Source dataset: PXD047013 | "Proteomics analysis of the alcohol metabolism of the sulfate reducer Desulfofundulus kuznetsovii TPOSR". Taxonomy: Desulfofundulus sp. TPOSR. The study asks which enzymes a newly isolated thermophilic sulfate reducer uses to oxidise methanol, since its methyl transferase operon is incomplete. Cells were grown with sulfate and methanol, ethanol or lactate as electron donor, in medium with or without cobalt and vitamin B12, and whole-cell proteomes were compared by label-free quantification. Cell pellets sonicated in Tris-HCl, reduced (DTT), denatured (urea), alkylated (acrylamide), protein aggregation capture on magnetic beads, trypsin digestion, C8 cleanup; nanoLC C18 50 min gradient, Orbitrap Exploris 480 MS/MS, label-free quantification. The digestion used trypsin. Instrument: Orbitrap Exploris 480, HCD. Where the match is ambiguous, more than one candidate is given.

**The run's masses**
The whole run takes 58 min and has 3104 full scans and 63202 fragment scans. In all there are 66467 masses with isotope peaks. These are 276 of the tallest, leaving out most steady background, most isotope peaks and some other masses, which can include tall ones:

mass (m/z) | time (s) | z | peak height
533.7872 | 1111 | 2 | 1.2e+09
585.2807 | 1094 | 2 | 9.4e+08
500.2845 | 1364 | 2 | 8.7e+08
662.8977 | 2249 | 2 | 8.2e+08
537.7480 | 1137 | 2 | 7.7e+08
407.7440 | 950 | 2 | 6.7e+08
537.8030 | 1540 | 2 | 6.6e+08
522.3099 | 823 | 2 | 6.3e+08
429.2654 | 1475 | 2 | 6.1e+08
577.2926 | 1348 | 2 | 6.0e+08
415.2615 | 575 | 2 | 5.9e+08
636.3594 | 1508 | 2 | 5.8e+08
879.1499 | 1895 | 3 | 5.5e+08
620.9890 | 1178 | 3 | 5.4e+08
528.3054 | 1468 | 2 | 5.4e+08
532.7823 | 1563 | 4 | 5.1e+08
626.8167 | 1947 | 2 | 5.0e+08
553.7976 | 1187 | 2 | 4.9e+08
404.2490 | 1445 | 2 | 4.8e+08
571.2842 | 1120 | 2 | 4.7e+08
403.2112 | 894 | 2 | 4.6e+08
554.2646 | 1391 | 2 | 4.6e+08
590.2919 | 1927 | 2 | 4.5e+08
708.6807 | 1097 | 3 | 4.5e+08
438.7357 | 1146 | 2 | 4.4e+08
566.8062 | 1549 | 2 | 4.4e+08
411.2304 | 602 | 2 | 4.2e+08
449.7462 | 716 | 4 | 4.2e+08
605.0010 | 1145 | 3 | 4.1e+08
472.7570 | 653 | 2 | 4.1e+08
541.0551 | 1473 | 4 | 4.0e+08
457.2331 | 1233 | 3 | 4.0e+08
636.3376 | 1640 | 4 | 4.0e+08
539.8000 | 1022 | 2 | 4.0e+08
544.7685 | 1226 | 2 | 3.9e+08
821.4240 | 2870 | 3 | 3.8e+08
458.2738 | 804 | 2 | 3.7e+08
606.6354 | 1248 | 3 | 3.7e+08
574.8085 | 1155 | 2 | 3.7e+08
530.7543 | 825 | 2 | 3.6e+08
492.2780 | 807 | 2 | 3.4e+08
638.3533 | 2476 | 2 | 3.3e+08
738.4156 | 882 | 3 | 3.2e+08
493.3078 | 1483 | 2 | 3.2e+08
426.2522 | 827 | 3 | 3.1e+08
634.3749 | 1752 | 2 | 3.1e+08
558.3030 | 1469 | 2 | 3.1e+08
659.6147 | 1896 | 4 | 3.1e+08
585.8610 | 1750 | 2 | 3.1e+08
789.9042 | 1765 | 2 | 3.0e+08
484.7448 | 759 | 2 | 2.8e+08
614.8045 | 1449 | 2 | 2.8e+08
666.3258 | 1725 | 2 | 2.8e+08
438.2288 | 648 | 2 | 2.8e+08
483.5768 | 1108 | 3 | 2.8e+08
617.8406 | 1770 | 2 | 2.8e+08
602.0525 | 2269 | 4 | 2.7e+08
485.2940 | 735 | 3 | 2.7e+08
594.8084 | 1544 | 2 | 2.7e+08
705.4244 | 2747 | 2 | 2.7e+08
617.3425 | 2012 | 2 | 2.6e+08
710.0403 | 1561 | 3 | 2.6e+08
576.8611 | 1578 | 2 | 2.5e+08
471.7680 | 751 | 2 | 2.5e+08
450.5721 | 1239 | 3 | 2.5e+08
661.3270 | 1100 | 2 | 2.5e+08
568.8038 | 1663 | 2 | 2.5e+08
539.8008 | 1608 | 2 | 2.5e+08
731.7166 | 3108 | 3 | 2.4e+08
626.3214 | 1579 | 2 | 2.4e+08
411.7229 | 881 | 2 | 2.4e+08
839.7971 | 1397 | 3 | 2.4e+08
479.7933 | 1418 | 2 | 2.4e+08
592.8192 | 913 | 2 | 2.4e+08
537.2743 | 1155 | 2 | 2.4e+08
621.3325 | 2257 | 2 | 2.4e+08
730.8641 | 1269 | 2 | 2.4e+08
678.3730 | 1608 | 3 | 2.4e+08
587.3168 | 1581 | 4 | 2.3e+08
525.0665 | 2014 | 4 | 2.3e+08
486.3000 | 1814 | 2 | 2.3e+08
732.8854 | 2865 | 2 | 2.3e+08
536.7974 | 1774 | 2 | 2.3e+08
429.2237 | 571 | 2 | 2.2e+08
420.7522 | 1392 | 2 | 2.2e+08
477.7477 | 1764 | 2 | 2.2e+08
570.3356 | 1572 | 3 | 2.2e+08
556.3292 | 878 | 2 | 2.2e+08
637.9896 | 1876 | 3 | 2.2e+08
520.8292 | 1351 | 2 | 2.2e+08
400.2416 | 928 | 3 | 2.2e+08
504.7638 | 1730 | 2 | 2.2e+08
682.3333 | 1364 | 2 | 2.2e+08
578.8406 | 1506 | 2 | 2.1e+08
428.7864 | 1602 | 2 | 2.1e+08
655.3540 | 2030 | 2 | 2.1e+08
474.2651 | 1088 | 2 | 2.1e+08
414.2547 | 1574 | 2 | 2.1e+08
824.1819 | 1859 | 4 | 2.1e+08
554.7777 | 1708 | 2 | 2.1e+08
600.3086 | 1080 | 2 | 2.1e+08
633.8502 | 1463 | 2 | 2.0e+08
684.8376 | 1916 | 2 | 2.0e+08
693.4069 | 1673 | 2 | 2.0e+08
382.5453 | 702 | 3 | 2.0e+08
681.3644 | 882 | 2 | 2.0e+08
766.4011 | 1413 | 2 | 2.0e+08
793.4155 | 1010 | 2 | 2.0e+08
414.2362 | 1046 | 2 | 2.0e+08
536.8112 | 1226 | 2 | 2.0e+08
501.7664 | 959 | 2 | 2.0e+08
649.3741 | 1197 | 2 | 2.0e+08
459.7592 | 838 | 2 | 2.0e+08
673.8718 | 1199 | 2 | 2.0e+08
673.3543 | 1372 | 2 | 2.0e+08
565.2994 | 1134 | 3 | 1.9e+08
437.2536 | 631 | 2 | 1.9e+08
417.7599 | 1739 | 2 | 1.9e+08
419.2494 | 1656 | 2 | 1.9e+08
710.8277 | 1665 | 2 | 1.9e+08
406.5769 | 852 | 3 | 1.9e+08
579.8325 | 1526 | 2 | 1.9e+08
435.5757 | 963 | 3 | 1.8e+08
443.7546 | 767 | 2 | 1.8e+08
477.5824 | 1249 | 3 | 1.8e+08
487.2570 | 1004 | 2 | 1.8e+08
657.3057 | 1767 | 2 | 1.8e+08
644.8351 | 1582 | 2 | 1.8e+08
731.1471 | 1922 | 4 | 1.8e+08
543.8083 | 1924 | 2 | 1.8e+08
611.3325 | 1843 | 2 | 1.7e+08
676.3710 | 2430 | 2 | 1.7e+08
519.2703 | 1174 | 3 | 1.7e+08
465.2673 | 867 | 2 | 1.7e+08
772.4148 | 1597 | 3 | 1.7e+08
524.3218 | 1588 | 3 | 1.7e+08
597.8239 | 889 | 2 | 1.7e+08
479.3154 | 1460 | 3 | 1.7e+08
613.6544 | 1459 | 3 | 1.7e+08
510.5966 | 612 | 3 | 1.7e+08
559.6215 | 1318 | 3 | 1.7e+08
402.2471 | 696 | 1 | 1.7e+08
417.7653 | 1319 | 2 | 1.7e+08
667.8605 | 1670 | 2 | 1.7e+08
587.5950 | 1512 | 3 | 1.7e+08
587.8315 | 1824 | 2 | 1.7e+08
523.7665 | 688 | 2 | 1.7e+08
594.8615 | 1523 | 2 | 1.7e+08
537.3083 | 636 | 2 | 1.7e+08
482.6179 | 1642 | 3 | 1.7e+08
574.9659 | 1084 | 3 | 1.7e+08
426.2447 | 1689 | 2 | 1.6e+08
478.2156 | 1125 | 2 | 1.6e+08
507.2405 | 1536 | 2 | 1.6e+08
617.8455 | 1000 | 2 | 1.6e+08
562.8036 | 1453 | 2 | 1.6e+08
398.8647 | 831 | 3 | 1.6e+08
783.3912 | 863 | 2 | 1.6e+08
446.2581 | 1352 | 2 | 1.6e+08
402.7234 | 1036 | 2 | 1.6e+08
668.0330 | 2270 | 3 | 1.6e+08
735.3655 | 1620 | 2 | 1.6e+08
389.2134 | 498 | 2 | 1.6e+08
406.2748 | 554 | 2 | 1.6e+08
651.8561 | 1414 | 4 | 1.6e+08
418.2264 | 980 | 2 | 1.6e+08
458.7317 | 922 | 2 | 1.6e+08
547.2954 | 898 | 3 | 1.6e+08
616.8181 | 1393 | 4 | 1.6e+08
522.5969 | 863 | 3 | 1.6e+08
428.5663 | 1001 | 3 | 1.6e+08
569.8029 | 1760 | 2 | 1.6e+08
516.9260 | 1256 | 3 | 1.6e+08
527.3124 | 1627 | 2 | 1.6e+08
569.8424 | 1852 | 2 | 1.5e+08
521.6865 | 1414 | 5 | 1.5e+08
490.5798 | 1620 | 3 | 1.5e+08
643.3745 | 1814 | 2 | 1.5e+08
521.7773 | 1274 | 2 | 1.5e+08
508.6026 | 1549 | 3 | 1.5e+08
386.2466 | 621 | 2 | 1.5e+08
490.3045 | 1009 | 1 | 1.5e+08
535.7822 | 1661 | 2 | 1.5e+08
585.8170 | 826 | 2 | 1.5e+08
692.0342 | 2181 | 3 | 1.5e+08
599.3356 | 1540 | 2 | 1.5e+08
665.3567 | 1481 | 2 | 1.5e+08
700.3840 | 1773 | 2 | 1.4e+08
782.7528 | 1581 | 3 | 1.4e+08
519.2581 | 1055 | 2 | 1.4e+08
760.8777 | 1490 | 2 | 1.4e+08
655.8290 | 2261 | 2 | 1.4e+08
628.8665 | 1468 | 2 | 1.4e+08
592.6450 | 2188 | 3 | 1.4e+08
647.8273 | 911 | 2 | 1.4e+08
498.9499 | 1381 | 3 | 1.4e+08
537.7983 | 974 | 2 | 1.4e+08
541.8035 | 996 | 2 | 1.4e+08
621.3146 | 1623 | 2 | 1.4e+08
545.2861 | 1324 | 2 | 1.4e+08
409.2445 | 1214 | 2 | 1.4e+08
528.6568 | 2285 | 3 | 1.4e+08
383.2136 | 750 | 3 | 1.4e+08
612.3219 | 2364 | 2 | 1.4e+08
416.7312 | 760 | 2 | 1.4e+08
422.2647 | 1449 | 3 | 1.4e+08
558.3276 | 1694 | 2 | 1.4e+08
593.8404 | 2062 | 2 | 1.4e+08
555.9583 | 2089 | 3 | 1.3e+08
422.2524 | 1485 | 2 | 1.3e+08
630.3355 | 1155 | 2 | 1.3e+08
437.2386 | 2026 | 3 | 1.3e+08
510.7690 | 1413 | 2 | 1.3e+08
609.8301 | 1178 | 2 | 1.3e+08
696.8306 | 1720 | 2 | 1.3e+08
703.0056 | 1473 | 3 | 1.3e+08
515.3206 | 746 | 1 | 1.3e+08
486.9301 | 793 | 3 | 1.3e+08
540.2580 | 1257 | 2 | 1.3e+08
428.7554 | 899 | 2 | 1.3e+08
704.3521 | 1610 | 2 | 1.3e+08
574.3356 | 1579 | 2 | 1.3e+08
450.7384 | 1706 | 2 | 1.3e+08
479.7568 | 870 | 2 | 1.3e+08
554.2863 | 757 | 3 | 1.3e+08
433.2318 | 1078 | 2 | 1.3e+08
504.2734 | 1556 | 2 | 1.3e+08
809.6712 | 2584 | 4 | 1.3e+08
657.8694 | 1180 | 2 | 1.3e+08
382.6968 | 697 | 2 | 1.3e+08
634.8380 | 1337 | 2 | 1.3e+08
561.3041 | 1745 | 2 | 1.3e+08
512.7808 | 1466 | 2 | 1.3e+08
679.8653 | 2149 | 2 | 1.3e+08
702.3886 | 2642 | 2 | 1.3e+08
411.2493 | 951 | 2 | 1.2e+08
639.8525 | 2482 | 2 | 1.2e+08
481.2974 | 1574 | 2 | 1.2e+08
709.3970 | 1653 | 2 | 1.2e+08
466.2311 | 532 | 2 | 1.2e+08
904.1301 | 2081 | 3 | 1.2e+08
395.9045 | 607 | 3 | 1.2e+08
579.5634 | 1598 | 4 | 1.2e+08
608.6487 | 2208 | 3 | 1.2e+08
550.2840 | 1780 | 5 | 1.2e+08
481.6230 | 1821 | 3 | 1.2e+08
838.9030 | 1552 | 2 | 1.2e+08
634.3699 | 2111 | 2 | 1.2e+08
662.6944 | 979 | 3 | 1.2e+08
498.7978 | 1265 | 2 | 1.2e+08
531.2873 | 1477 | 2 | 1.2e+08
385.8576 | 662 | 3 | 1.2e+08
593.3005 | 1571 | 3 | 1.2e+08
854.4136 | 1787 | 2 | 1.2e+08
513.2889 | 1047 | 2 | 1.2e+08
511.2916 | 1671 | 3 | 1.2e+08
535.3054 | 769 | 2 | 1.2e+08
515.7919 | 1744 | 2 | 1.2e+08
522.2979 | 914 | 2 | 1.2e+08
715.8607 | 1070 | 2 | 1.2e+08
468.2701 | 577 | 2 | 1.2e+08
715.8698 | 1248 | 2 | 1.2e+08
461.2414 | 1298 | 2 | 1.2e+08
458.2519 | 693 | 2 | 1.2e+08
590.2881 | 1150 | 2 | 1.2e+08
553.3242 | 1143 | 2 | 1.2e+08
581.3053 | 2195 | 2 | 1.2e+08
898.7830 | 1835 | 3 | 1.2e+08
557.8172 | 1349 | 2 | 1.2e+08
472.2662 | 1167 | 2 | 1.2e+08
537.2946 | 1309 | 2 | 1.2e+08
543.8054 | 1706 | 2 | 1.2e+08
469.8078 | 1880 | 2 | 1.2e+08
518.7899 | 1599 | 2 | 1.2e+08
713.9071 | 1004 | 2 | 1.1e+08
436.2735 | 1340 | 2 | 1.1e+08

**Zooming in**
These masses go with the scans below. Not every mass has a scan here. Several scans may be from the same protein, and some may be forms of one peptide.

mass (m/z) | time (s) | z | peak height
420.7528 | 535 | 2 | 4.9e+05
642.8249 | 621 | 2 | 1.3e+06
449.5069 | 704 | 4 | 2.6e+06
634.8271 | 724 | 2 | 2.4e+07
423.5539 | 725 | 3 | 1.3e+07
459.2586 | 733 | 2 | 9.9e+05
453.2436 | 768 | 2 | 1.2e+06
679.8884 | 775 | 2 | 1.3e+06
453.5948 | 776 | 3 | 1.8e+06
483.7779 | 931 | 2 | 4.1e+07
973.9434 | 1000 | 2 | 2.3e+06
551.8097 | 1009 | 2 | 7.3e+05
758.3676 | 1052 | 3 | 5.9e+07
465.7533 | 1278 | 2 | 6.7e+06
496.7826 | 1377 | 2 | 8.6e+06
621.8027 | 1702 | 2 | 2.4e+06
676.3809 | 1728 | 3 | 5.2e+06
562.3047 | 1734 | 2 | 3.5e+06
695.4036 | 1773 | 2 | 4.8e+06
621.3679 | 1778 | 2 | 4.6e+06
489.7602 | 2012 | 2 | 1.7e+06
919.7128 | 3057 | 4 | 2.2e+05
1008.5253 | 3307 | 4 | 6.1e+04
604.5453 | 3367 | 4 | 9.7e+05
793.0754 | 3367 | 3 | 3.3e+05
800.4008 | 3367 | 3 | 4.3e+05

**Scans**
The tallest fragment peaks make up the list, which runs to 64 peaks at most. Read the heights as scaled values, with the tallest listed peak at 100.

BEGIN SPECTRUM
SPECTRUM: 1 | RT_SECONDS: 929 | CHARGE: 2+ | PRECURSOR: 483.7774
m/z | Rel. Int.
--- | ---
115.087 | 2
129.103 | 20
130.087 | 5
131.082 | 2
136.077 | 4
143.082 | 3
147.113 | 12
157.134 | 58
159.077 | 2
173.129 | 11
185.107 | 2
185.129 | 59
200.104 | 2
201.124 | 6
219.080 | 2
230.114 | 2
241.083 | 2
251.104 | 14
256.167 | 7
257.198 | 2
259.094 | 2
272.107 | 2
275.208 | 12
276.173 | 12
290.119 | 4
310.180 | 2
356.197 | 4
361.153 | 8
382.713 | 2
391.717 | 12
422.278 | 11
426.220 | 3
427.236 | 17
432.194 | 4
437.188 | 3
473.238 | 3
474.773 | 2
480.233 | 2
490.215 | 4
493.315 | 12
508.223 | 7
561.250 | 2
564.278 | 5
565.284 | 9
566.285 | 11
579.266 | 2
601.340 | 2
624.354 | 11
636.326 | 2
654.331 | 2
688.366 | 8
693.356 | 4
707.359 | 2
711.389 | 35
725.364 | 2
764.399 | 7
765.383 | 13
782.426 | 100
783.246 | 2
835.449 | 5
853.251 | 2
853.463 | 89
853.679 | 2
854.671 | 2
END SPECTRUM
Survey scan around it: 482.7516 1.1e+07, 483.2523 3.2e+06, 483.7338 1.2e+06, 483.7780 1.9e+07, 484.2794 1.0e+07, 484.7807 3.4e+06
Best hit: IAASMAFKK
Probability correct: 0.99
Matched peaks:
ion	m/z
internal AA-CO	115.087
y_1-H2O	129.103
y_1-NH3	130.087
internal AS-CO	131.082
internal AA	143.082
y_1	147.113
a_2	157.134
internal AS	159.077
b_2	185.129
internal SM	219.080
internal AAS	230.114
b_3	256.167
y_2-H2O	257.198
internal ASM-H2O	272.107
y_2	275.208
internal FK	276.173
internal ASM	290.119
y_6^2+	356.197
internal AASM	361.153
y_7-H2O^2+	382.713
y_7^2+	391.717
y_3	422.278
y_8^2+	427.236
internal SMAF	437.188
precursor-H2O^2+	474.773
y_4	493.315
y_5	624.354
y_6	711.389
y_7	782.426
y_8-H2O	835.449
y_8	853.463

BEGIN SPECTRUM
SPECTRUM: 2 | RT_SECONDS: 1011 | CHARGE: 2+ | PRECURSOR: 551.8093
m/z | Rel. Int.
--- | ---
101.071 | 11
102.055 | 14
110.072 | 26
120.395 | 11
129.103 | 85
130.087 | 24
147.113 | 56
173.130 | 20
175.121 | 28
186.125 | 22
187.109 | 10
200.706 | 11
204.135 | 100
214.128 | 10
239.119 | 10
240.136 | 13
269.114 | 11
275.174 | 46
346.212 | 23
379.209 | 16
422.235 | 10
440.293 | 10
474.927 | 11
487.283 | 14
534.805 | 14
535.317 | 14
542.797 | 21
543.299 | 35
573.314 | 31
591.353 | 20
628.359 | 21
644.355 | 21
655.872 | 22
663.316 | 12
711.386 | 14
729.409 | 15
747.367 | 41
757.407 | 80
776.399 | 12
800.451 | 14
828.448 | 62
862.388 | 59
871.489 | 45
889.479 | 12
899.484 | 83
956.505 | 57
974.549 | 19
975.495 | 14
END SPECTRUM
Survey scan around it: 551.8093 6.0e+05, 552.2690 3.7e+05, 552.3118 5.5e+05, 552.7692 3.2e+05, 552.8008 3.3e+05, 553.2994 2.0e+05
Best hit: GRILGMEAAGK
Probability correct: 0.99
Matched peaks:
ion	m/z
immonium E	102.055
y_1-H2O	129.103
y_1-NH3	130.087
y_1	147.113
y_2-H2O	186.125
y_2-NH3	187.109
y_2	204.135
b_2	214.128
y_3	275.174
y_4	346.212
b_7^2+	379.209
b_4	440.293
precursor-H2O^2+	542.797
precursor-NH3^2+	543.299
b_6	628.359
y_7	663.316
a_7	729.409
b_7	757.407
y_8	776.399
a_8	800.451
b_8	828.448
a_9	871.489
y_9	889.479
b_9	899.484
b_10	956.505

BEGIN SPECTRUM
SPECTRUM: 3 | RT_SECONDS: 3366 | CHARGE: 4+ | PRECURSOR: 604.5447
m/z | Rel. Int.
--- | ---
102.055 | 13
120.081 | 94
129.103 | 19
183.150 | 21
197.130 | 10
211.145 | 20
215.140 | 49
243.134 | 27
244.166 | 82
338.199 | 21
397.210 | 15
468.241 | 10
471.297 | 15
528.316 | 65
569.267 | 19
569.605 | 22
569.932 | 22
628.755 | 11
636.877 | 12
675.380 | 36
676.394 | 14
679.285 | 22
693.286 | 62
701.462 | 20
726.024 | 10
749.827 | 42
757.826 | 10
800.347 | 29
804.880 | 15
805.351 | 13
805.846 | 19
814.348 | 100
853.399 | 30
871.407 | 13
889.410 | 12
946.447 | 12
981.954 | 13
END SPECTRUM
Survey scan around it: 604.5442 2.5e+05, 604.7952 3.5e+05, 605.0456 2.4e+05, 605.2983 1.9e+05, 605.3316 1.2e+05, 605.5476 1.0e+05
Best hit: LEPLADAPFEFTEEIFGGAVPK + a calcium ion in place of two protons (+37.947 Da) (site open)
Probability correct: 0.40
Could also be: other, probability 0.60
Matched peaks:
ion	m/z
immonium E	102.055
immonium F	120.081
y_1-H2O	129.103
internal PL-CO	183.150
internal VP	197.130
internal PL	211.145
a_2	215.140
b_2	243.134
y_2	244.166
y_7^2+	338.199
internal PLAD	397.210
y_5	471.297
y_6	528.316
y_7	675.380
y_14^2+	804.880
y_15^2+	853.399
y_17^2+	946.447
y_18^2+	981.954

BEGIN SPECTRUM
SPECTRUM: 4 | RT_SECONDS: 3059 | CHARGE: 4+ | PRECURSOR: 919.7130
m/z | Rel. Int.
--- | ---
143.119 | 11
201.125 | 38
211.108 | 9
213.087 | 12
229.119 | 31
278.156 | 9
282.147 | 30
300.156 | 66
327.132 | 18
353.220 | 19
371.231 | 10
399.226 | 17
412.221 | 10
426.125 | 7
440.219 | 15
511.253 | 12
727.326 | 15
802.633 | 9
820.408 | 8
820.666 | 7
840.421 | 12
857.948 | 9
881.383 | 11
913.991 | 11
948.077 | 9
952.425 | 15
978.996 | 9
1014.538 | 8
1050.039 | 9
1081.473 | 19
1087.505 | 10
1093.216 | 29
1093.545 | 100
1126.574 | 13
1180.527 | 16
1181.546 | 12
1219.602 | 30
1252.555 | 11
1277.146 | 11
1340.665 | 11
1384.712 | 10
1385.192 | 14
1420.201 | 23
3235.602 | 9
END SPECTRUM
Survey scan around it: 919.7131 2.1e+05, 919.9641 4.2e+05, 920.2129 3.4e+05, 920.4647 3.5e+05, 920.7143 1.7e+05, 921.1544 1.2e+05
Best hit: EVAVPDNLASEIPSYREKLIEAAVEADDELMMK
Probability correct: 0.90
Matched peaks:
ion	m/z
a_2	201.125
b_2-H2O	211.108
internal PD	213.087
b_2	229.119
y_2	278.156
b_3-H2O	282.147
b_3	300.156
internal PDN	327.132
a_4	371.231
b_4	399.226
internal PDNL	440.219
internal PDNLA	511.253
b_8-H2O	820.408
y_7	881.383
y_8	952.425
y_9	1081.473
y_29^3+	1093.216
y_29^3+ isotope	1093.545
y_10	1180.527
y_21^2+	1219.602
y_23^2+	1340.665

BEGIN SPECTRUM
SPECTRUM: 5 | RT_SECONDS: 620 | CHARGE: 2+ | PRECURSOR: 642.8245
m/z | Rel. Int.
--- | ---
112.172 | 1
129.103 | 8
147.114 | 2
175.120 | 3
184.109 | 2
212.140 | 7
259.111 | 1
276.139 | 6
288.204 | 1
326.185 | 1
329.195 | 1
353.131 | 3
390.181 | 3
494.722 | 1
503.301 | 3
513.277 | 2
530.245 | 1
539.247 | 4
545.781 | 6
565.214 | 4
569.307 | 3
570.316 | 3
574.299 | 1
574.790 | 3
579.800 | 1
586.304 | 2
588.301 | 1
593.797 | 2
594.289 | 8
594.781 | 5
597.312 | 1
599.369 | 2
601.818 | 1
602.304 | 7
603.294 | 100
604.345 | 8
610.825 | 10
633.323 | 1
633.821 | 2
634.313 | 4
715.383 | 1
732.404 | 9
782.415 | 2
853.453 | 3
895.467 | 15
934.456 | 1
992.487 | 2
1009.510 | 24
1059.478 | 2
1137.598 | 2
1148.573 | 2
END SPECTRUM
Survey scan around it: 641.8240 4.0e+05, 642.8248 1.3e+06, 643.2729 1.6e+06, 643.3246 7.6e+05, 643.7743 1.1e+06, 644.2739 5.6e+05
Best hit: M[Oxidation]KNYQTSQIR
Probability correct: 0.99
Matched peaks:
ion	m/z
y_1	175.120
b_2-CH4SO	212.140
b_2-NH3	259.111
b_2	276.139
y_2	288.204
b_3-CH4SO	326.185
b_3	390.181
y_4	503.301
y_9^2+	569.307
y_5	604.345
precursor-CH4SO^2+	610.825
precursor-H2O^2+	633.821
precursor-NH3^2+	634.313
y_6-NH3	715.383
y_6	732.404
y_7	895.467
y_8-NH3	992.487
y_8	1009.510
y_9	1137.598

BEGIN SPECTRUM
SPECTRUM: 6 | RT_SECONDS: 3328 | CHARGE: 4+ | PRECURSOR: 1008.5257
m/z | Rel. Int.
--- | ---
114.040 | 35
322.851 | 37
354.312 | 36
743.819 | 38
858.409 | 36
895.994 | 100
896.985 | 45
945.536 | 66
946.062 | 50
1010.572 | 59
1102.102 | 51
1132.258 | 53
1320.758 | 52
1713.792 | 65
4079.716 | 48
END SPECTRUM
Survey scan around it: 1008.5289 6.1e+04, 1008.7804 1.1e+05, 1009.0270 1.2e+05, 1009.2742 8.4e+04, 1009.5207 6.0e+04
Best hit: KGQQQAKPVLLEPIMEVEVTVPENFMGDVISDFNTK
Probability correct: 0.60
Could also be: other, probability 0.40
Matched peaks:
ion	m/z
b_16^2+	895.994
b_17^2+	945.536
b_12	1320.758
y_15	1713.792

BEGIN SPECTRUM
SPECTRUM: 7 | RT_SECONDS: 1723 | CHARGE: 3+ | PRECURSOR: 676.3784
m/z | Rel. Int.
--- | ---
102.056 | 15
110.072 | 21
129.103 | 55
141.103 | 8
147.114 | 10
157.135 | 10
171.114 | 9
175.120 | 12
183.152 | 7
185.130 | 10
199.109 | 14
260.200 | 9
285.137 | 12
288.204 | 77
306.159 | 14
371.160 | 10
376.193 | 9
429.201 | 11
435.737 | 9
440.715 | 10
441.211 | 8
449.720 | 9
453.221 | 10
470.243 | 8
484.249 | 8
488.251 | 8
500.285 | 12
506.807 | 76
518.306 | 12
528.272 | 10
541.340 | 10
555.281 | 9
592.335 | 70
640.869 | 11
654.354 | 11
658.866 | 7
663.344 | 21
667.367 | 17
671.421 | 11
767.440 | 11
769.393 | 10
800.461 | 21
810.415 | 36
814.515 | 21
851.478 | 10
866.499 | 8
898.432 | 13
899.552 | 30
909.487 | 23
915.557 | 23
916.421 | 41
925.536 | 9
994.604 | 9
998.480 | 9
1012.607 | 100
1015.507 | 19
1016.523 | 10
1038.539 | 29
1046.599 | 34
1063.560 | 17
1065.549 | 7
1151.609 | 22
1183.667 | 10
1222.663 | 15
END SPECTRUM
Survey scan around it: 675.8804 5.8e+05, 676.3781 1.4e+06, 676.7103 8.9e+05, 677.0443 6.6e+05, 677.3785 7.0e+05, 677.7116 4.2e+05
Best hit: GKNSTPTTEVPTGDIAVLVK
Probability correct: 0.90
Matched peaks:
ion	m/z
immonium E	102.056
y_1-H2O	129.103
y_1	147.114
internal PTGD	371.160
internal PTTE	429.201
b_9-H2O^2+	449.720
b_5-H2O	470.243
b_5	488.251
y_10^2+	506.807
internal PTTEV	528.272
internal PTGDIA	555.281
b_8-H2O	769.393
y_8	814.515
b_9-H2O	898.432
y_9	915.557
y_10-H2O	994.604
b_10-NH3	998.480
y_10	1012.607
b_10	1015.507
Probably mixed in: KALEVFYPDIR, 2+, precursor 675.88. Ions: y_1 175.120, y_2 288.204, y_4 500.285, b_5 541.340, y_6 810.415, y_7 909.487, y_9 1151.609

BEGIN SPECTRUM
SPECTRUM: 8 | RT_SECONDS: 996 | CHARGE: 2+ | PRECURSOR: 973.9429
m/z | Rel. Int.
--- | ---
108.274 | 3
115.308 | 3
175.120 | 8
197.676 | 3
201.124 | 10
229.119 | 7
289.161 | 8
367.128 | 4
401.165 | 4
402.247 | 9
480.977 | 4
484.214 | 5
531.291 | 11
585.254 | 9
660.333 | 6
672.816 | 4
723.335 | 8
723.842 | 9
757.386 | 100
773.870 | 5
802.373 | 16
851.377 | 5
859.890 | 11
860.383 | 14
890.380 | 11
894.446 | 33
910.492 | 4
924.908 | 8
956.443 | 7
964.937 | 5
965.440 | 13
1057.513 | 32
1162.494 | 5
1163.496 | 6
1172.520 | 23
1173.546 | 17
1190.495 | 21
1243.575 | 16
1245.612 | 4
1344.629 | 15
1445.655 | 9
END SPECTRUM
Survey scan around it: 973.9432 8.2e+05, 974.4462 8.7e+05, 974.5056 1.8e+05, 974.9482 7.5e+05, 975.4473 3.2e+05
Best hit: VEDGTTTADYHPEEINR
Probability correct: 0.99
Matched peaks:
ion	m/z
y_1	175.120
a_2	201.124
b_2	229.119
y_2	289.161
b_4	401.165
y_3	402.247
y_4	531.291
b_6-H2O	585.254
y_5	660.333
y_11^2+	672.816
y_12^2+	723.335
y_12^2+ isotope	723.842
y_6	757.386
y_13^2+	773.870
y_14^2+	802.373
y_15-NH3^2+	851.377
y_15^2+	859.890
b_9	890.380
y_7	894.446
precursor-H2O^2+	964.937
precursor-NH3^2+	965.440
y_8	1057.513
y_9	1172.520
b_11	1190.495
y_10	1243.575
y_11	1344.629
y_12	1445.655

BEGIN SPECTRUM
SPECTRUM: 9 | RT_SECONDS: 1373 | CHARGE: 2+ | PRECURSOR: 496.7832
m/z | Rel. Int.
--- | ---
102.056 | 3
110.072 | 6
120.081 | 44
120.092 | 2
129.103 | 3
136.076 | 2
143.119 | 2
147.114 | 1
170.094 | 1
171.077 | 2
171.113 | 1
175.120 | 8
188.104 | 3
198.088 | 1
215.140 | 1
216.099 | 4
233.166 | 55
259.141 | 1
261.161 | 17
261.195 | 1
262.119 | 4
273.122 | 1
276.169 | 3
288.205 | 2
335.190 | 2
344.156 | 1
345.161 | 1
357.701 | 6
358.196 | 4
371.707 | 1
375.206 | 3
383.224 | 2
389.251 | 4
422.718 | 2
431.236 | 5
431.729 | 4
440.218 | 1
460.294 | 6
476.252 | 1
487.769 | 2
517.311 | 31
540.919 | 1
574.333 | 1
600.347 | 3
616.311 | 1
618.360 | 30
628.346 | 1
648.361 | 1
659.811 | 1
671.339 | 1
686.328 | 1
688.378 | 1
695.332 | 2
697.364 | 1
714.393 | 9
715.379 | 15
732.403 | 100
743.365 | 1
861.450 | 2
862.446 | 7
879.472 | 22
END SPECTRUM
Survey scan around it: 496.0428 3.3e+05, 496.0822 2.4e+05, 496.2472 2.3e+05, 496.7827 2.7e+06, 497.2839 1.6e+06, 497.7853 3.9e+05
Best hit: LFNTGAITR
Probability correct: 0.99
Matched peaks:
ion	m/z
immonium F	120.081
y_1	175.120
internal NT-CO	188.104
internal NT-H2O	198.088
internal IT	215.140
internal NT	216.099
a_2	233.166
y_2-NH3	259.141
b_2	261.161
internal FN	262.119
internal NTG	273.122
y_2	276.169
internal NTGA	344.156
y_7-H2O^2+	357.701
y_7-NH3^2+	358.196
b_3	375.206
y_3	389.251
y_8-H2O^2+	431.236
y_8-NH3^2+	431.729
y_4	460.294
b_4	476.252
y_5	517.311
y_6-H2O	600.347
y_6	618.360
y_7-H2O	714.393
y_7-NH3	715.379
y_7	732.403
y_8-NH3	862.446
y_8	879.472

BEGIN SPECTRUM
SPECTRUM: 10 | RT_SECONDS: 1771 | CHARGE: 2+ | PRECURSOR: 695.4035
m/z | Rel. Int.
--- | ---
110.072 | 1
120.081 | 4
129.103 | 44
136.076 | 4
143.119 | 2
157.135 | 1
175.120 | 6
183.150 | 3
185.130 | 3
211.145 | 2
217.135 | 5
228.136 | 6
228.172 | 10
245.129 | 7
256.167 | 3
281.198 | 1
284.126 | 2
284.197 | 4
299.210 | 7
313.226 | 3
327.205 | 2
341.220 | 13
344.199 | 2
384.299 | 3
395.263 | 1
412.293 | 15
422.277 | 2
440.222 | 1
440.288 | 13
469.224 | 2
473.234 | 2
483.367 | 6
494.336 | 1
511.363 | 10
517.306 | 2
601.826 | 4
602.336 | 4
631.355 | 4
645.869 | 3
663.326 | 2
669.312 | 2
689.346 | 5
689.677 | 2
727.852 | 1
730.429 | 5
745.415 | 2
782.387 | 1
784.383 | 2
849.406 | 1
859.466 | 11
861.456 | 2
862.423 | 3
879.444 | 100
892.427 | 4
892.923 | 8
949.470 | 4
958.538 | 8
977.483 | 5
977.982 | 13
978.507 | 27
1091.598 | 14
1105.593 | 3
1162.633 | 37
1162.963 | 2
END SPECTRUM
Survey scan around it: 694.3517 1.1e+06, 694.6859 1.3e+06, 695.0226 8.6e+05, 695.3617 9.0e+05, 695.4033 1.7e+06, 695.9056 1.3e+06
Best hit: VKALVPLAEMYR
Probability correct: 0.99
Matched peaks:
ion	m/z
immonium Y	136.076
internal AL-CO	157.135
y_1	175.120
internal AL	185.130
b_2-NH3	211.145
b_2	228.172
b_3-H2O	281.198
internal ALV	284.197
b_3	299.210
internal KAL	313.226
a_4	384.299
b_4-NH3	395.263
b_4	412.293
y_7^2+	440.222
y_3	469.224
a_5	483.367
b_5-NH3	494.336
b_5	511.363
y_11^2+	645.869
y_5	669.312
y_6	782.387
y_7-NH3	862.423
y_7	879.444
y_8	978.507
y_9	1091.598
y_10	1162.633

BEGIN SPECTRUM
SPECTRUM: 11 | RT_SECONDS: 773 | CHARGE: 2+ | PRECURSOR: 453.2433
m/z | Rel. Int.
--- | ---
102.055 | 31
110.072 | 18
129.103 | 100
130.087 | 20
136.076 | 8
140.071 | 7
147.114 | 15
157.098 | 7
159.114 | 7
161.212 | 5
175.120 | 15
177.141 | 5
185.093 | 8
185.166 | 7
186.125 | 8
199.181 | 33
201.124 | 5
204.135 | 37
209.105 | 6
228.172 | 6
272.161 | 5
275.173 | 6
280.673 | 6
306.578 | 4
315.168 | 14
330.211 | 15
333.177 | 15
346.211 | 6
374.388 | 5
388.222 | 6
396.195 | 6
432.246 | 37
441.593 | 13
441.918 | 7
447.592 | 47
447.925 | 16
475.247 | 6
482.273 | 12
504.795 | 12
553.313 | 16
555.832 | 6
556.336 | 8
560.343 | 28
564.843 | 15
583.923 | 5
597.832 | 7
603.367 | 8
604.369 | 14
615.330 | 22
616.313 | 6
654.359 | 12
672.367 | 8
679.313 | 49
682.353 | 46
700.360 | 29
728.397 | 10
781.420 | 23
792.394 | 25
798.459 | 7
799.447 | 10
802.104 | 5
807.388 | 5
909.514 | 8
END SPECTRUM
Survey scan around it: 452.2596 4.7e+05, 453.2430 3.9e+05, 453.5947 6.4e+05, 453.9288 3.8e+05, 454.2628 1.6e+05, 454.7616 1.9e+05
Compared with scan 2, the neutral mass is about 197.13 Da lighter. Recurring here: that scan's y_1, y_2, y_3 and y_4.
Best hit: ILGM[Oxidation]EAAGK
Probability correct: 0.99
Matched peaks:
ion	m/z
immonium E	102.055
y_1-H2O	129.103
y_1-NH3	130.087
y_1	147.114
y_2-H2O	186.125
a_2	199.181
y_2	204.135
y_3	275.173
y_4	346.211
y_5	475.247
y_7	679.313
y_8-CH4SO	728.397
y_8	792.394

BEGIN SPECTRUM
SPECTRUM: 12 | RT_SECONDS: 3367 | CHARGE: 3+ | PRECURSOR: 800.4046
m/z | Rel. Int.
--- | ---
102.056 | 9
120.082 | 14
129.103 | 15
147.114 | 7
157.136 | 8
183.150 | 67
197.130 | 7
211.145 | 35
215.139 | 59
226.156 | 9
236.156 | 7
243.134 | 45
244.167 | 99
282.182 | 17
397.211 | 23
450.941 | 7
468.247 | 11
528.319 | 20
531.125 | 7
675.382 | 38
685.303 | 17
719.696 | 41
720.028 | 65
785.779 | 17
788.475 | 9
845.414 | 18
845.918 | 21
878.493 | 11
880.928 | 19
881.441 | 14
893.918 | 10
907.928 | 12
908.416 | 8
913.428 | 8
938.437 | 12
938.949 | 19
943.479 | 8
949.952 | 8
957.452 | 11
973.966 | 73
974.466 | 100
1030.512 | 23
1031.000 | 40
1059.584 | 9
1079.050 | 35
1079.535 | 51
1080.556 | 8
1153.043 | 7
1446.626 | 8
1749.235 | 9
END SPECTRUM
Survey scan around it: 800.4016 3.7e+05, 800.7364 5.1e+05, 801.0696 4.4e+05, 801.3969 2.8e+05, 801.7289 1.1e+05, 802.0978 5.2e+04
Best hit: LEPLADAPFEFTEEIFGGAVPK, carrying a sodium ion in place of a proton (+21.982 Da) at an undetermined site
Probability correct: 0.90
Matched peaks:
ion	m/z
immonium E	102.056
immonium F	120.082
y_1-H2O	129.103
y_1	147.114
a_2	215.139
y_2-H2O	226.156
b_2	243.134
y_2	244.167
internal PLA	282.182
internal PLAD	397.211
internal PLADA	468.247
y_6	528.319
y_7	675.382
y_20^3+	719.696
y_20^3+ isotope	720.028
y_8	788.475
y_15^2+	845.414
y_15^2+ isotope	845.918
y_16^2+	880.928
y_17^2+	938.437
y_18^2+	973.966
y_18^2+ isotope	974.466
y_19^2+	1030.512
y_20^2+	1079.050

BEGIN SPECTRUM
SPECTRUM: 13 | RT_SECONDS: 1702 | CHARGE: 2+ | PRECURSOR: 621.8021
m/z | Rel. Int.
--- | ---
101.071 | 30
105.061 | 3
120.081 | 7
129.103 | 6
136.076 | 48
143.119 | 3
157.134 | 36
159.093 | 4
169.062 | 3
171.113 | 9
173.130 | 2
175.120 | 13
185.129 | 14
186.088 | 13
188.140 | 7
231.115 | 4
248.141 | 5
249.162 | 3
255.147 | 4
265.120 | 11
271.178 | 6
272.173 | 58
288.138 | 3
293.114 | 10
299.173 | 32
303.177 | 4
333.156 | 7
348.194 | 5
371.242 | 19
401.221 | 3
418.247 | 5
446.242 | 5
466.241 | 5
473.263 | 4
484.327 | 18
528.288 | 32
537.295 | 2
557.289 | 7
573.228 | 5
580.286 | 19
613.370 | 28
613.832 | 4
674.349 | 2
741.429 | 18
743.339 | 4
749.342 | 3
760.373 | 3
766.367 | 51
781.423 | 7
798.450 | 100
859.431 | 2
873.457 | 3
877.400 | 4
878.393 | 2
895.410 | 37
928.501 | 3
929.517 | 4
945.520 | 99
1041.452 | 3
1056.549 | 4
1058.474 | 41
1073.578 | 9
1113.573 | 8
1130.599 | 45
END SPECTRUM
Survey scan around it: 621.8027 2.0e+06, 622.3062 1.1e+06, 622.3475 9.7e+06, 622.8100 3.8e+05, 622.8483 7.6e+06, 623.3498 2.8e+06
Best hit: ALYEWNYQR
Probability correct: 0.99
Matched peaks:
ion	m/z
immonium Q	101.071
immonium Y	136.076
a_2	157.134
immonium W	159.093
y_1	175.120
b_2	185.129
y_2	303.177
b_3	348.194
y_3	466.241
y_4	580.286
y_5-NH3	749.342
y_5	766.367
y_6-H2O	877.400
y_6	895.410
y_7-NH3	1041.452
y_7	1058.474

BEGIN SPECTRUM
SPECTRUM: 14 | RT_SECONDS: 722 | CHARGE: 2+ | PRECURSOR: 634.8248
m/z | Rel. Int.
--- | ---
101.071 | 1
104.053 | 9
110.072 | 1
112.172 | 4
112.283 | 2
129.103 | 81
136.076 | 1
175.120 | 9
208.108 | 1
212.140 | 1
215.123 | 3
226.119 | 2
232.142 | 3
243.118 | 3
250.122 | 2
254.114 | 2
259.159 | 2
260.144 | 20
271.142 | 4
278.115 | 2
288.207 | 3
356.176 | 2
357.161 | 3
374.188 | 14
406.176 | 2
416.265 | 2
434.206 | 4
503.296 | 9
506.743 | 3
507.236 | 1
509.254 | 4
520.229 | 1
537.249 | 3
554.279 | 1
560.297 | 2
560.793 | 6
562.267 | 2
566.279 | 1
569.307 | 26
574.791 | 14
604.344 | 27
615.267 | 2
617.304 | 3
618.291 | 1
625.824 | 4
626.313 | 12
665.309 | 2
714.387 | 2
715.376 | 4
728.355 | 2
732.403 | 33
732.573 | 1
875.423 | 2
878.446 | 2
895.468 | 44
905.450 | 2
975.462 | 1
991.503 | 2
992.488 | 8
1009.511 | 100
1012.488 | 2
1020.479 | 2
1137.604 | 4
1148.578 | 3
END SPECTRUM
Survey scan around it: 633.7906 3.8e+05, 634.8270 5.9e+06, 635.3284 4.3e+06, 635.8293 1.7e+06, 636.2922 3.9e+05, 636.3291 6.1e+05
Relative to scan 5, this peptide measures about 16.00 Da lighter. The peaks in common include scan 5's y_2, y_4, y_5, y_6, y_7, y_8, y_9 and y_9^2+. Moved by the same mass: that scan's b_2 to 260.144, b_3 to 374.188.
Best hit: MKNYQTSQIR
Probability correct: 0.99
Matched peaks:
ion	m/z
immonium Q	101.071
immonium M	104.053
immonium Y	136.076
y_1	175.120
b_2-NH3	243.118
internal NY-CO	250.122
b_2	260.144
internal NY	278.115
y_2	288.207
b_3-H2O	356.176
b_3-NH3	357.161
b_3	374.188
internal NYQ	406.176
y_3	416.265
y_4	503.296
a_4	509.254
b_4-NH3	520.229
b_4	537.249
y_9-H2O^2+	560.297
y_9-NH3^2+	560.793
y_9^2+	569.307
y_5	604.344
precursor-H2O^2+	625.824
precursor-NH3^2+	626.313
b_5	665.309
y_6-H2O	714.387
y_6-NH3	715.376
y_6	732.403
y_7-NH3	878.446
y_7	895.468
y_8-H2O	991.503
y_8-NH3	992.488
y_8	1009.511
y_9	1137.604

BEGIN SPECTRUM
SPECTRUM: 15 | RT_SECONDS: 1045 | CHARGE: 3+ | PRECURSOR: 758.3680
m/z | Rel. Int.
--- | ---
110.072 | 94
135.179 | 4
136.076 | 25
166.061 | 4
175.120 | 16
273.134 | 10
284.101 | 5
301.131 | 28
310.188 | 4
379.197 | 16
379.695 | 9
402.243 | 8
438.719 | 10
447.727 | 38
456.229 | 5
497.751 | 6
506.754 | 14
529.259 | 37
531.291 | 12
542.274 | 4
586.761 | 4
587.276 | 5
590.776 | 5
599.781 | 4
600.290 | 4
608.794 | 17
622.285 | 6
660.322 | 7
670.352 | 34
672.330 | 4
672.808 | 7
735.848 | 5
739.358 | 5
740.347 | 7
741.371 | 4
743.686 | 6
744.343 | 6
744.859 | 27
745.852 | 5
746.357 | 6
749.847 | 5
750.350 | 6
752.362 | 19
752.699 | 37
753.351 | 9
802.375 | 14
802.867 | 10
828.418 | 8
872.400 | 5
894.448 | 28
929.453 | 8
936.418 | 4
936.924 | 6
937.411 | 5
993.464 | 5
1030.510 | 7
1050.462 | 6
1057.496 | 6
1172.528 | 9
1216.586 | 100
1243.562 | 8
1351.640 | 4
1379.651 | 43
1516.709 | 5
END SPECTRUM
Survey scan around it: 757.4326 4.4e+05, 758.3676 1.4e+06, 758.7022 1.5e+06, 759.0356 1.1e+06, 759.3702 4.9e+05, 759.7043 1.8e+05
Against scan 8, the neutral mass is about 326.21 Da heavier. Shared peaks include that scan's y_4, y_5, y_7, y_8, y_9, y_10, y_11^2+ and y_14^2+. Moved by the same mass: scan 8's b_9 to 1216.586 (b_12 here), b_11 to 1516.709 (b_14 here).
Best hit: LGRVEDGTTTADYHPEEINR
Probability correct: 0.99
Matched peaks:
ion	m/z
immonium H	110.072
immonium Y	136.076
y_1	175.120
internal YH-CO	273.134
internal YH	301.131
b_3-NH3	310.188
y_6^2+	379.197
y_3	402.243
y_7-H2O^2+	438.719
y_7^2+	447.727
b_9-H2O^2+	456.229
b_10-H2O^2+	506.754
y_8^2+	529.259
y_4	531.291
b_11-H2O^2+	542.274
y_9^2+	586.761
b_12-H2O^2+	599.781
b_12-NH3^2+	600.290
b_12^2+	608.794
y_10^2+	622.285
y_5	660.322
b_6	670.352
y_11^2+	672.808
y_6-NH3	740.347
b_14-H2O^2+	749.847
b_14-NH3^2+	750.350
precursor-H2O^3+	752.362
precursor-NH3^3+	752.699
y_14^2+	802.375
b_8	828.418
y_7	894.448
b_9	929.453
b_17^2+	936.418
b_17^2+ isotope	936.924
b_10	1030.510
y_8	1057.496
y_9	1172.528
b_12	1216.586
y_10	1243.562
a_13	1351.640
b_13	1379.651
b_14	1516.709

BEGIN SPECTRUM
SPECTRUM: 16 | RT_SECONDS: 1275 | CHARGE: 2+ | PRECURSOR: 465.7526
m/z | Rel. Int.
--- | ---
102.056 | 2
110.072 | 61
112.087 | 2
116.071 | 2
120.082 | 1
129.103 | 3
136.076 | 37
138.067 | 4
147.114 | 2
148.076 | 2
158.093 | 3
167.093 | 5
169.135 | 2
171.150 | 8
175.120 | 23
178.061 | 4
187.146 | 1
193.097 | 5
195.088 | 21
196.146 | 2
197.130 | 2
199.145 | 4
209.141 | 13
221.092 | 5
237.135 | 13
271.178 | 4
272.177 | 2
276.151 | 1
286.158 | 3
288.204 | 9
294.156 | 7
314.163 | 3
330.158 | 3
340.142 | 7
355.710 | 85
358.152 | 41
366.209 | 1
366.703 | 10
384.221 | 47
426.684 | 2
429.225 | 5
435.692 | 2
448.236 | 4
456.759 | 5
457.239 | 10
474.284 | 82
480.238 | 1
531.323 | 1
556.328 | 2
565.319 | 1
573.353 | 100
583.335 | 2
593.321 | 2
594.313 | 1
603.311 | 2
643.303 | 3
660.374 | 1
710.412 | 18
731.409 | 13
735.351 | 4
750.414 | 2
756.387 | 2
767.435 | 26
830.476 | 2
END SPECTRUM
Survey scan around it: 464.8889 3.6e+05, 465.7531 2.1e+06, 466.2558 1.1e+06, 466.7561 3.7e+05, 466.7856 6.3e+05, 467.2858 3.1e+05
Best hit: YGHVWLR
Probability correct: 0.99
Matched peaks:
ion	m/z
immonium H	110.072
immonium R-NH3	112.087
immonium Y	136.076
y_1-NH3	158.093
internal GH-CO	167.093
y_1	175.120
a_2	193.097
internal GH	195.088
internal HV-CO	209.141
b_2	221.092
internal HV	237.135
y_2-NH3	271.178
internal VW	286.158
y_2	288.204
internal GHV	294.156
a_3	330.158
b_3-H2O	340.142
y_5^2+	355.710
b_3	358.152
y_6^2+	384.221
precursor-NH3^2+	457.239
y_3	474.284
internal GHVW	480.238
y_4-NH3	556.328
y_4	573.353
b_5	643.303
y_5	710.412
y_6-NH3	750.414
b_6	756.387
y_6	767.435

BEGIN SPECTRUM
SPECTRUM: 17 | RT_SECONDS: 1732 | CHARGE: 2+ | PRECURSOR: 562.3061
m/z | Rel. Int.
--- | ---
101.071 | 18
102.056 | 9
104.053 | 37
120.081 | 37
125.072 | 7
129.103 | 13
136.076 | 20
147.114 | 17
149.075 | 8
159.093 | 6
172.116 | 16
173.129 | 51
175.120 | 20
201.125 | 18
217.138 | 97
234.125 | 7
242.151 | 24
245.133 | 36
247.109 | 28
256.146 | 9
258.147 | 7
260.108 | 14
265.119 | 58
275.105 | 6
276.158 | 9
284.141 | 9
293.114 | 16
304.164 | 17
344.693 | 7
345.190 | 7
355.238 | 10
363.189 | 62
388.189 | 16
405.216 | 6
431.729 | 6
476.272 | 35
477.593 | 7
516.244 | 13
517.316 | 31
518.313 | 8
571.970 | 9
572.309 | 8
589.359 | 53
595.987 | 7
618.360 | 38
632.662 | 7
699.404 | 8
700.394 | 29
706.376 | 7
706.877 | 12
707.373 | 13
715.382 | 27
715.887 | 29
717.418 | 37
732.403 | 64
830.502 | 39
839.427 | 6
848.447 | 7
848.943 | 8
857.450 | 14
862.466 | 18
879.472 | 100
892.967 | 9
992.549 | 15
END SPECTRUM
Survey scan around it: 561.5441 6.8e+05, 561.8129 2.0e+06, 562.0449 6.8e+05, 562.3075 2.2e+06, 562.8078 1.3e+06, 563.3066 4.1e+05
Relative to scan 9, this peptide measures about 131.05 Da heavier. The peaks in common include that scan's y_1, y_5, y_6, y_7 and y_8.
Best hit: MLFNTGAITR
Probability correct: 0.90
Matched peaks:
ion	m/z
immonium M	104.053
immonium F	120.081
y_1	175.120
a_2	217.138
internal GAI	242.151
b_2	245.133
y_8-NH3^2+	431.729
y_5	517.316
y_6	618.360
y_7-NH3	715.382
y_7	732.403
y_8	879.472
y_9	992.549
Probably mixed in: EYLQLISEK, 2+, precursor 561.81. Ions: y_1 147.114, y_2 276.158, b_2 293.114, y_3 363.189, y_4 476.272, y_5 589.359, y_6 717.418, y_7 830.502

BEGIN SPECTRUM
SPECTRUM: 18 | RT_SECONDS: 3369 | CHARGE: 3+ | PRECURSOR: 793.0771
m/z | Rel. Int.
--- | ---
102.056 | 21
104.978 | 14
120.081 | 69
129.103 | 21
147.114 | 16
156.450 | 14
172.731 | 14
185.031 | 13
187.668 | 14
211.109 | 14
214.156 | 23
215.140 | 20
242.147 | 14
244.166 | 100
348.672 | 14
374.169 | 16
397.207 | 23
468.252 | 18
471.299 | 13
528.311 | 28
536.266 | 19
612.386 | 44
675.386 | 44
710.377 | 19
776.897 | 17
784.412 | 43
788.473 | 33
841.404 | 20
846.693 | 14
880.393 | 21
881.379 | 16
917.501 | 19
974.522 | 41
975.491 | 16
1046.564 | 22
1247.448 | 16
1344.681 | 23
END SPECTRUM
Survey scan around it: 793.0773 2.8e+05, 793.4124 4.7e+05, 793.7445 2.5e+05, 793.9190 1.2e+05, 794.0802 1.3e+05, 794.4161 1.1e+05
Compared with scan 12, the neutral mass is about 21.98 Da lighter. Recurring here: scan 12's y_1, y_2, y_6, y_7 and y_8.
Best hit: LEPLADAPFEFTEEIFGGAVPK
Probability correct: 0.90
Matched peaks:
ion	m/z
immonium E	102.056
immonium F	120.081
y_1-H2O	129.103
y_1	147.114
a_2	215.140
y_2	244.166
internal PLADA	468.252
y_5	471.299
y_6	528.311
y_7	675.386
b_7	710.377
y_14-H2O^2+	776.897
y_8	788.473
y_9	917.501
y_10	1046.564

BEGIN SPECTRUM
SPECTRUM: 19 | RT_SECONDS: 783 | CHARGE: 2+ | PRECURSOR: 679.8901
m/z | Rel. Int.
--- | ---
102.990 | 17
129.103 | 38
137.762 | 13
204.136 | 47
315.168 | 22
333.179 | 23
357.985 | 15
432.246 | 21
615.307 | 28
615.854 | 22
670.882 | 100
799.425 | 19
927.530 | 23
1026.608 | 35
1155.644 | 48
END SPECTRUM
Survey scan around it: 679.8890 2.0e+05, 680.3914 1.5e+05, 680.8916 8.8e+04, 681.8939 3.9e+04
Best hit: ETIRAEVKVEGK
Probability correct: 0.90
Matched peaks:
ion	m/z
y_1-H2O	129.103
y_2	204.136
y_3-H2O	315.168
y_3	333.179
y_4	432.246
precursor-H2O^2+	670.882
b_7	799.425
b_8	927.530
b_9	1026.608
b_10	1155.644

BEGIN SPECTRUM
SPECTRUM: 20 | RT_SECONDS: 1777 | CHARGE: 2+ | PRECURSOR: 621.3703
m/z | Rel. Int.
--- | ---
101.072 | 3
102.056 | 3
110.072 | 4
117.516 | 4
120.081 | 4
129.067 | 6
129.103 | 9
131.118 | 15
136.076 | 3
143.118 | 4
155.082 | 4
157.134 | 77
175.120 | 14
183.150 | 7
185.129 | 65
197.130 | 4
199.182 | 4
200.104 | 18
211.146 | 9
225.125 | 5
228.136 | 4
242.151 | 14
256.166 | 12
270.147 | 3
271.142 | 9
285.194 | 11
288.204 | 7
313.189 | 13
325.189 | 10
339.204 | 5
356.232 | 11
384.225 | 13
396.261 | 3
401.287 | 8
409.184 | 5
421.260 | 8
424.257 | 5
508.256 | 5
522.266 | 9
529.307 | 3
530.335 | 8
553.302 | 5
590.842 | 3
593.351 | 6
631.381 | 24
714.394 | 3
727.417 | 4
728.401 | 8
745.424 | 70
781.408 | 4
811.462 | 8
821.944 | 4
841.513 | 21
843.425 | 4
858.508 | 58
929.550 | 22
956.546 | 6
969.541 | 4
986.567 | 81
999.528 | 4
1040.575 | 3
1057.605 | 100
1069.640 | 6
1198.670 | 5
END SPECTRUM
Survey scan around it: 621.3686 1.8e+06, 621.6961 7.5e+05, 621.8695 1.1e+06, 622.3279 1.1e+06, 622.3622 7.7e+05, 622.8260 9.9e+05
Best hit: ALAGALNTELIR
Probability correct: 0.99
Matched peaks:
ion	m/z
internal AG-CO	101.072
immonium E	102.056
internal AG	129.067
a_2	157.134
y_1	175.120
b_2	185.129
internal AGA	200.104
internal LN	228.136
internal LAG	242.151
b_3	256.166
a_4	285.194
y_2	288.204
b_4	313.189
a_5	356.232
b_5	384.225
y_3	401.287
y_10^2+	529.307
y_4	530.335
y_5	631.381
y_6-H2O	727.417
y_6-NH3	728.401
y_6	745.424
y_7	858.508
y_8	929.550
y_9-NH3	969.541
y_9	986.567
y_10-NH3	1040.575
y_10	1057.605

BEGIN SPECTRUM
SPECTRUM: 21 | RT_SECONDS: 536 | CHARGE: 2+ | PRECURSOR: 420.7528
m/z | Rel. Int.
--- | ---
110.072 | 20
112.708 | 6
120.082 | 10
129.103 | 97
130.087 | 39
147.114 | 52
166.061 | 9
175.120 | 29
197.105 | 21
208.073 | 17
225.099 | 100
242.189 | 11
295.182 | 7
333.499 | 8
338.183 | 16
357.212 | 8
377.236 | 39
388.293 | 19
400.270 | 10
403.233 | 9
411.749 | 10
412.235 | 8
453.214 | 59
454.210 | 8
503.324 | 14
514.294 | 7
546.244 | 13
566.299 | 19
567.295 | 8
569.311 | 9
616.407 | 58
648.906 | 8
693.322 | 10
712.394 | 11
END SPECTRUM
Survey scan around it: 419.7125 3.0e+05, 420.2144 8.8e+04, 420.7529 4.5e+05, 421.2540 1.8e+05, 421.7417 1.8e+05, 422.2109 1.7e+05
Best hit: SHLDLKK
Probability correct: 0.99
Matched peaks:
ion	m/z
immonium H	110.072
y_1-H2O	129.103
y_1-NH3	130.087
y_1	147.114
a_2	197.105
b_2	225.099
internal LK	242.189
b_3	338.183
internal DLK	357.212
y_6^2+	377.236
y_3	388.293
precursor-H2O^2+	411.749
precursor-NH3^2+	412.235
b_4	453.214
y_4	503.324
b_5	566.299
y_5	616.407

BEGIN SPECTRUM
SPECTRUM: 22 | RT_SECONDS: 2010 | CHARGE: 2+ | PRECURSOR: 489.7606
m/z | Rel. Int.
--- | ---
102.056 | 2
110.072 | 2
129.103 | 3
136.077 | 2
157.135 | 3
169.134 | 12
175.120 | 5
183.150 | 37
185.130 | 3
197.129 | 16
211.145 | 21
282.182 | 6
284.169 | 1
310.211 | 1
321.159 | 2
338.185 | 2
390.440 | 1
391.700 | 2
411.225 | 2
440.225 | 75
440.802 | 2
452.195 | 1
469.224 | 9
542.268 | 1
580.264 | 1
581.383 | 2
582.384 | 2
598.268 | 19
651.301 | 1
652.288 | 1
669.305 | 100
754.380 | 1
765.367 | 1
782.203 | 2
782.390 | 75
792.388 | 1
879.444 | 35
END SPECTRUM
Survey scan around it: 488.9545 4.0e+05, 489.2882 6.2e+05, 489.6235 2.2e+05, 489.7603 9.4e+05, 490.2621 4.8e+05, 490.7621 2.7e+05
Against scan 10, the neutral mass is about 411.29 Da lighter. The peaks in common include scan 10's y_1, y_3, y_5, y_6, y_7 and y_7^2+.
Best hit: VPLAEMYR
Probability correct: 0.99
Matched peaks:
ion	m/z
immonium E	102.056
immonium Y	136.077
internal LA-CO	157.135
a_2	169.134
y_1	175.120
internal PL-CO	183.150
internal LA	185.130
b_2	197.129
internal PL	211.145
internal PLA	282.182
b_3	310.211
y_2-NH3	321.159
y_2	338.185
y_6^2+	391.700
internal PLAE	411.225
y_7^2+	440.225
y_3-NH3	452.195
y_3	469.224
internal PLAEM	542.268
y_4	598.268
y_5-H2O	651.301
y_5	669.305
y_6-NH3	765.367
y_6	782.390
y_7	879.444

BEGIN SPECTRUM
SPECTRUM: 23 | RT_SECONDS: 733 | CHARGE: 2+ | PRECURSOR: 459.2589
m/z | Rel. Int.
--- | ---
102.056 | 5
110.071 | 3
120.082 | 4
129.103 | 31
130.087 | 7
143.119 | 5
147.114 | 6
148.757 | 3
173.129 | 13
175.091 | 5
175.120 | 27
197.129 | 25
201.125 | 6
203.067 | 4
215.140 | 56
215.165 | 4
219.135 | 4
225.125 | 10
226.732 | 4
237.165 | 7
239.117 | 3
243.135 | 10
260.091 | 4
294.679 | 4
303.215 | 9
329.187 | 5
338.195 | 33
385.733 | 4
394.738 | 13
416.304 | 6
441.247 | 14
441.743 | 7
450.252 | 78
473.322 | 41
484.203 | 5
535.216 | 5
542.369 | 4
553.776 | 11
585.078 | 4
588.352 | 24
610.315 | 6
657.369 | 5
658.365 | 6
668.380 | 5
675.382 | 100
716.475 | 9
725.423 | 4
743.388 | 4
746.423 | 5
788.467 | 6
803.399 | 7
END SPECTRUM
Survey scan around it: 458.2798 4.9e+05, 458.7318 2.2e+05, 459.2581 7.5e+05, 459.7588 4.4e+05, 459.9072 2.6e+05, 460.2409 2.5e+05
Best hit: ELSDGLKR
Probability correct: 0.99
Matched peaks:
ion	m/z
a_1	102.056
internal LS-CO	173.129
y_1	175.120
internal LS	201.125
internal SD	203.067
a_2	215.140
b_2-H2O	225.125
y_4^2+	237.165
b_2	243.135
internal SDG	260.091
y_5^2+	294.679
y_2	303.215
y_6-H2O^2+	329.187
y_6^2+	338.195
y_7-H2O^2+	385.733
y_7^2+	394.738
y_3	416.304
precursor-H2O^2+	450.252
y_4	473.322
b_5-H2O	484.203
y_5	588.352
y_6-H2O	657.369
y_6-NH3	658.365
y_6	675.382
b_7	743.388
y_7	788.467

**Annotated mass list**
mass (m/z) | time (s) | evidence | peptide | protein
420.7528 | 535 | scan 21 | SHLDLKK | MoxR-like ATPase (A0A1M6K7R0)
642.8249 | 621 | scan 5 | M[Oxidation]KNYQTSQIR | Elongation factor G (A0A1M6DGA6)
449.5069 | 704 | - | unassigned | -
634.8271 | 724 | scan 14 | MKNYQTSQIR | Elongation factor G (A0A1M6DGA6)
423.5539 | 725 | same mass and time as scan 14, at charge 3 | MKNYQTSQIR | Elongation factor G (A0A1M6DGA6)
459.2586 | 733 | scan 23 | ELSDGLKR | MoxR-like ATPase (A0A1M6K7R0)
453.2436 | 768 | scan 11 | ILGM[Oxidation]EAAGK | Elongation factor G (A0A1M6DGA6)
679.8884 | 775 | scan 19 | ETIRAEVKVEGK | Elongation factor G (A0A1M6DGA6)
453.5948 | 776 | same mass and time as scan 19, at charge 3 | ETIRAEVKVEGK | Elongation factor G (A0A1M6DGA6)
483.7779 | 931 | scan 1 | IAASMAFKK | Elongation factor G (A0A1M6DGA6)
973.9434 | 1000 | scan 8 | VEDGTTTADYHPEEINR | Elongation factor G (A0A1M6DGA6)
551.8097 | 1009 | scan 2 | GRILGMEAAGK | Elongation factor G (A0A1M6DGA6)
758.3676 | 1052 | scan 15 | LGRVEDGTTTADYHPEEINR | Elongation factor G (A0A1M6DGA6)
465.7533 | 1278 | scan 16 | YGHVWLR | Elongation factor G (A0A1M6DGA6)
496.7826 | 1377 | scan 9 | LFNTGAITR | Elongation factor G (A0A1M6DGA6)
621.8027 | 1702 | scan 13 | ALYEWNYQR | MoxR-like ATPase (A0A1M6K7R0)
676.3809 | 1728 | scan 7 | GKNSTPTTEVPTGDIAVLVK | Elongation factor G (A0A1M6DGA6)
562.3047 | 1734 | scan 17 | MLFNTGAITR | Elongation factor G (A0A1M6DGA6)
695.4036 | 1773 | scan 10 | VKALVPLAEMYR | Elongation factor G (A0A1M6DGA6)
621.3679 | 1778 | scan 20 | ALAGALNTELIR | MoxR-like ATPase (A0A1M6K7R0)
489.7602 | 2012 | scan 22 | VPLAEMYR | Elongation factor G (A0A1M6DGA6)
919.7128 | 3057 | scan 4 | EVAVPDNLASEIPSYREKLIEAAVEADDELMMK | Elongation factor G (A0A1M6DGA6)
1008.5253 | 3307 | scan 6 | KGQQQAKPVLLEPIMEVEVTVPENFMGDVISDFNTK (uncertain) | Elongation factor G (A0A1M6DGA6), if the peptide is right
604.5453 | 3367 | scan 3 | LEPLADAPFEFTEEIFGGAVPK with a calcium ion in place of two protons (+37.947 Da) (unlocalised) (only a guess) | Elongation factor G (A0A1M6DGA6), if the peptide is right
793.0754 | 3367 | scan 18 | LEPLADAPFEFTEEIFGGAVPK | Elongation factor G (A0A1M6DGA6)
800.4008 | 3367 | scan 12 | LEPLADAPFEFTEEIFGGAVPK and a sodium ion in place of a proton (+21.982 Da), position not fixed by the fragments | Elongation factor G (A0A1M6DGA6)

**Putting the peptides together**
- Scans 1, 2, 4, 5, 7, 8, 9, 10, 11, 12, 14, 15, 16, 17, 18, 19 and 22: 15 peptides of Elongation factor G (SAMN02745219_00901, A0A1M6DGA6, Desulfofundulus thermosubterraneus). These scans cover residues 1-10, 29-58, 192-224, 336-355, 460-471, 482-510, 558-566, 603-613 and 617-628 of its 673 residues. Scans 3 and 6 may belong here too.
- Scans 13, 20, 21 and 23: 4 peptides of MoxR-like ATPase (SAMN02745219_02810, A0A1M6K7R0, Desulfofundulus thermosubterraneus). These scans cover residues 53-64, 76-84, 178-185 and 228-234 of its 313 residues.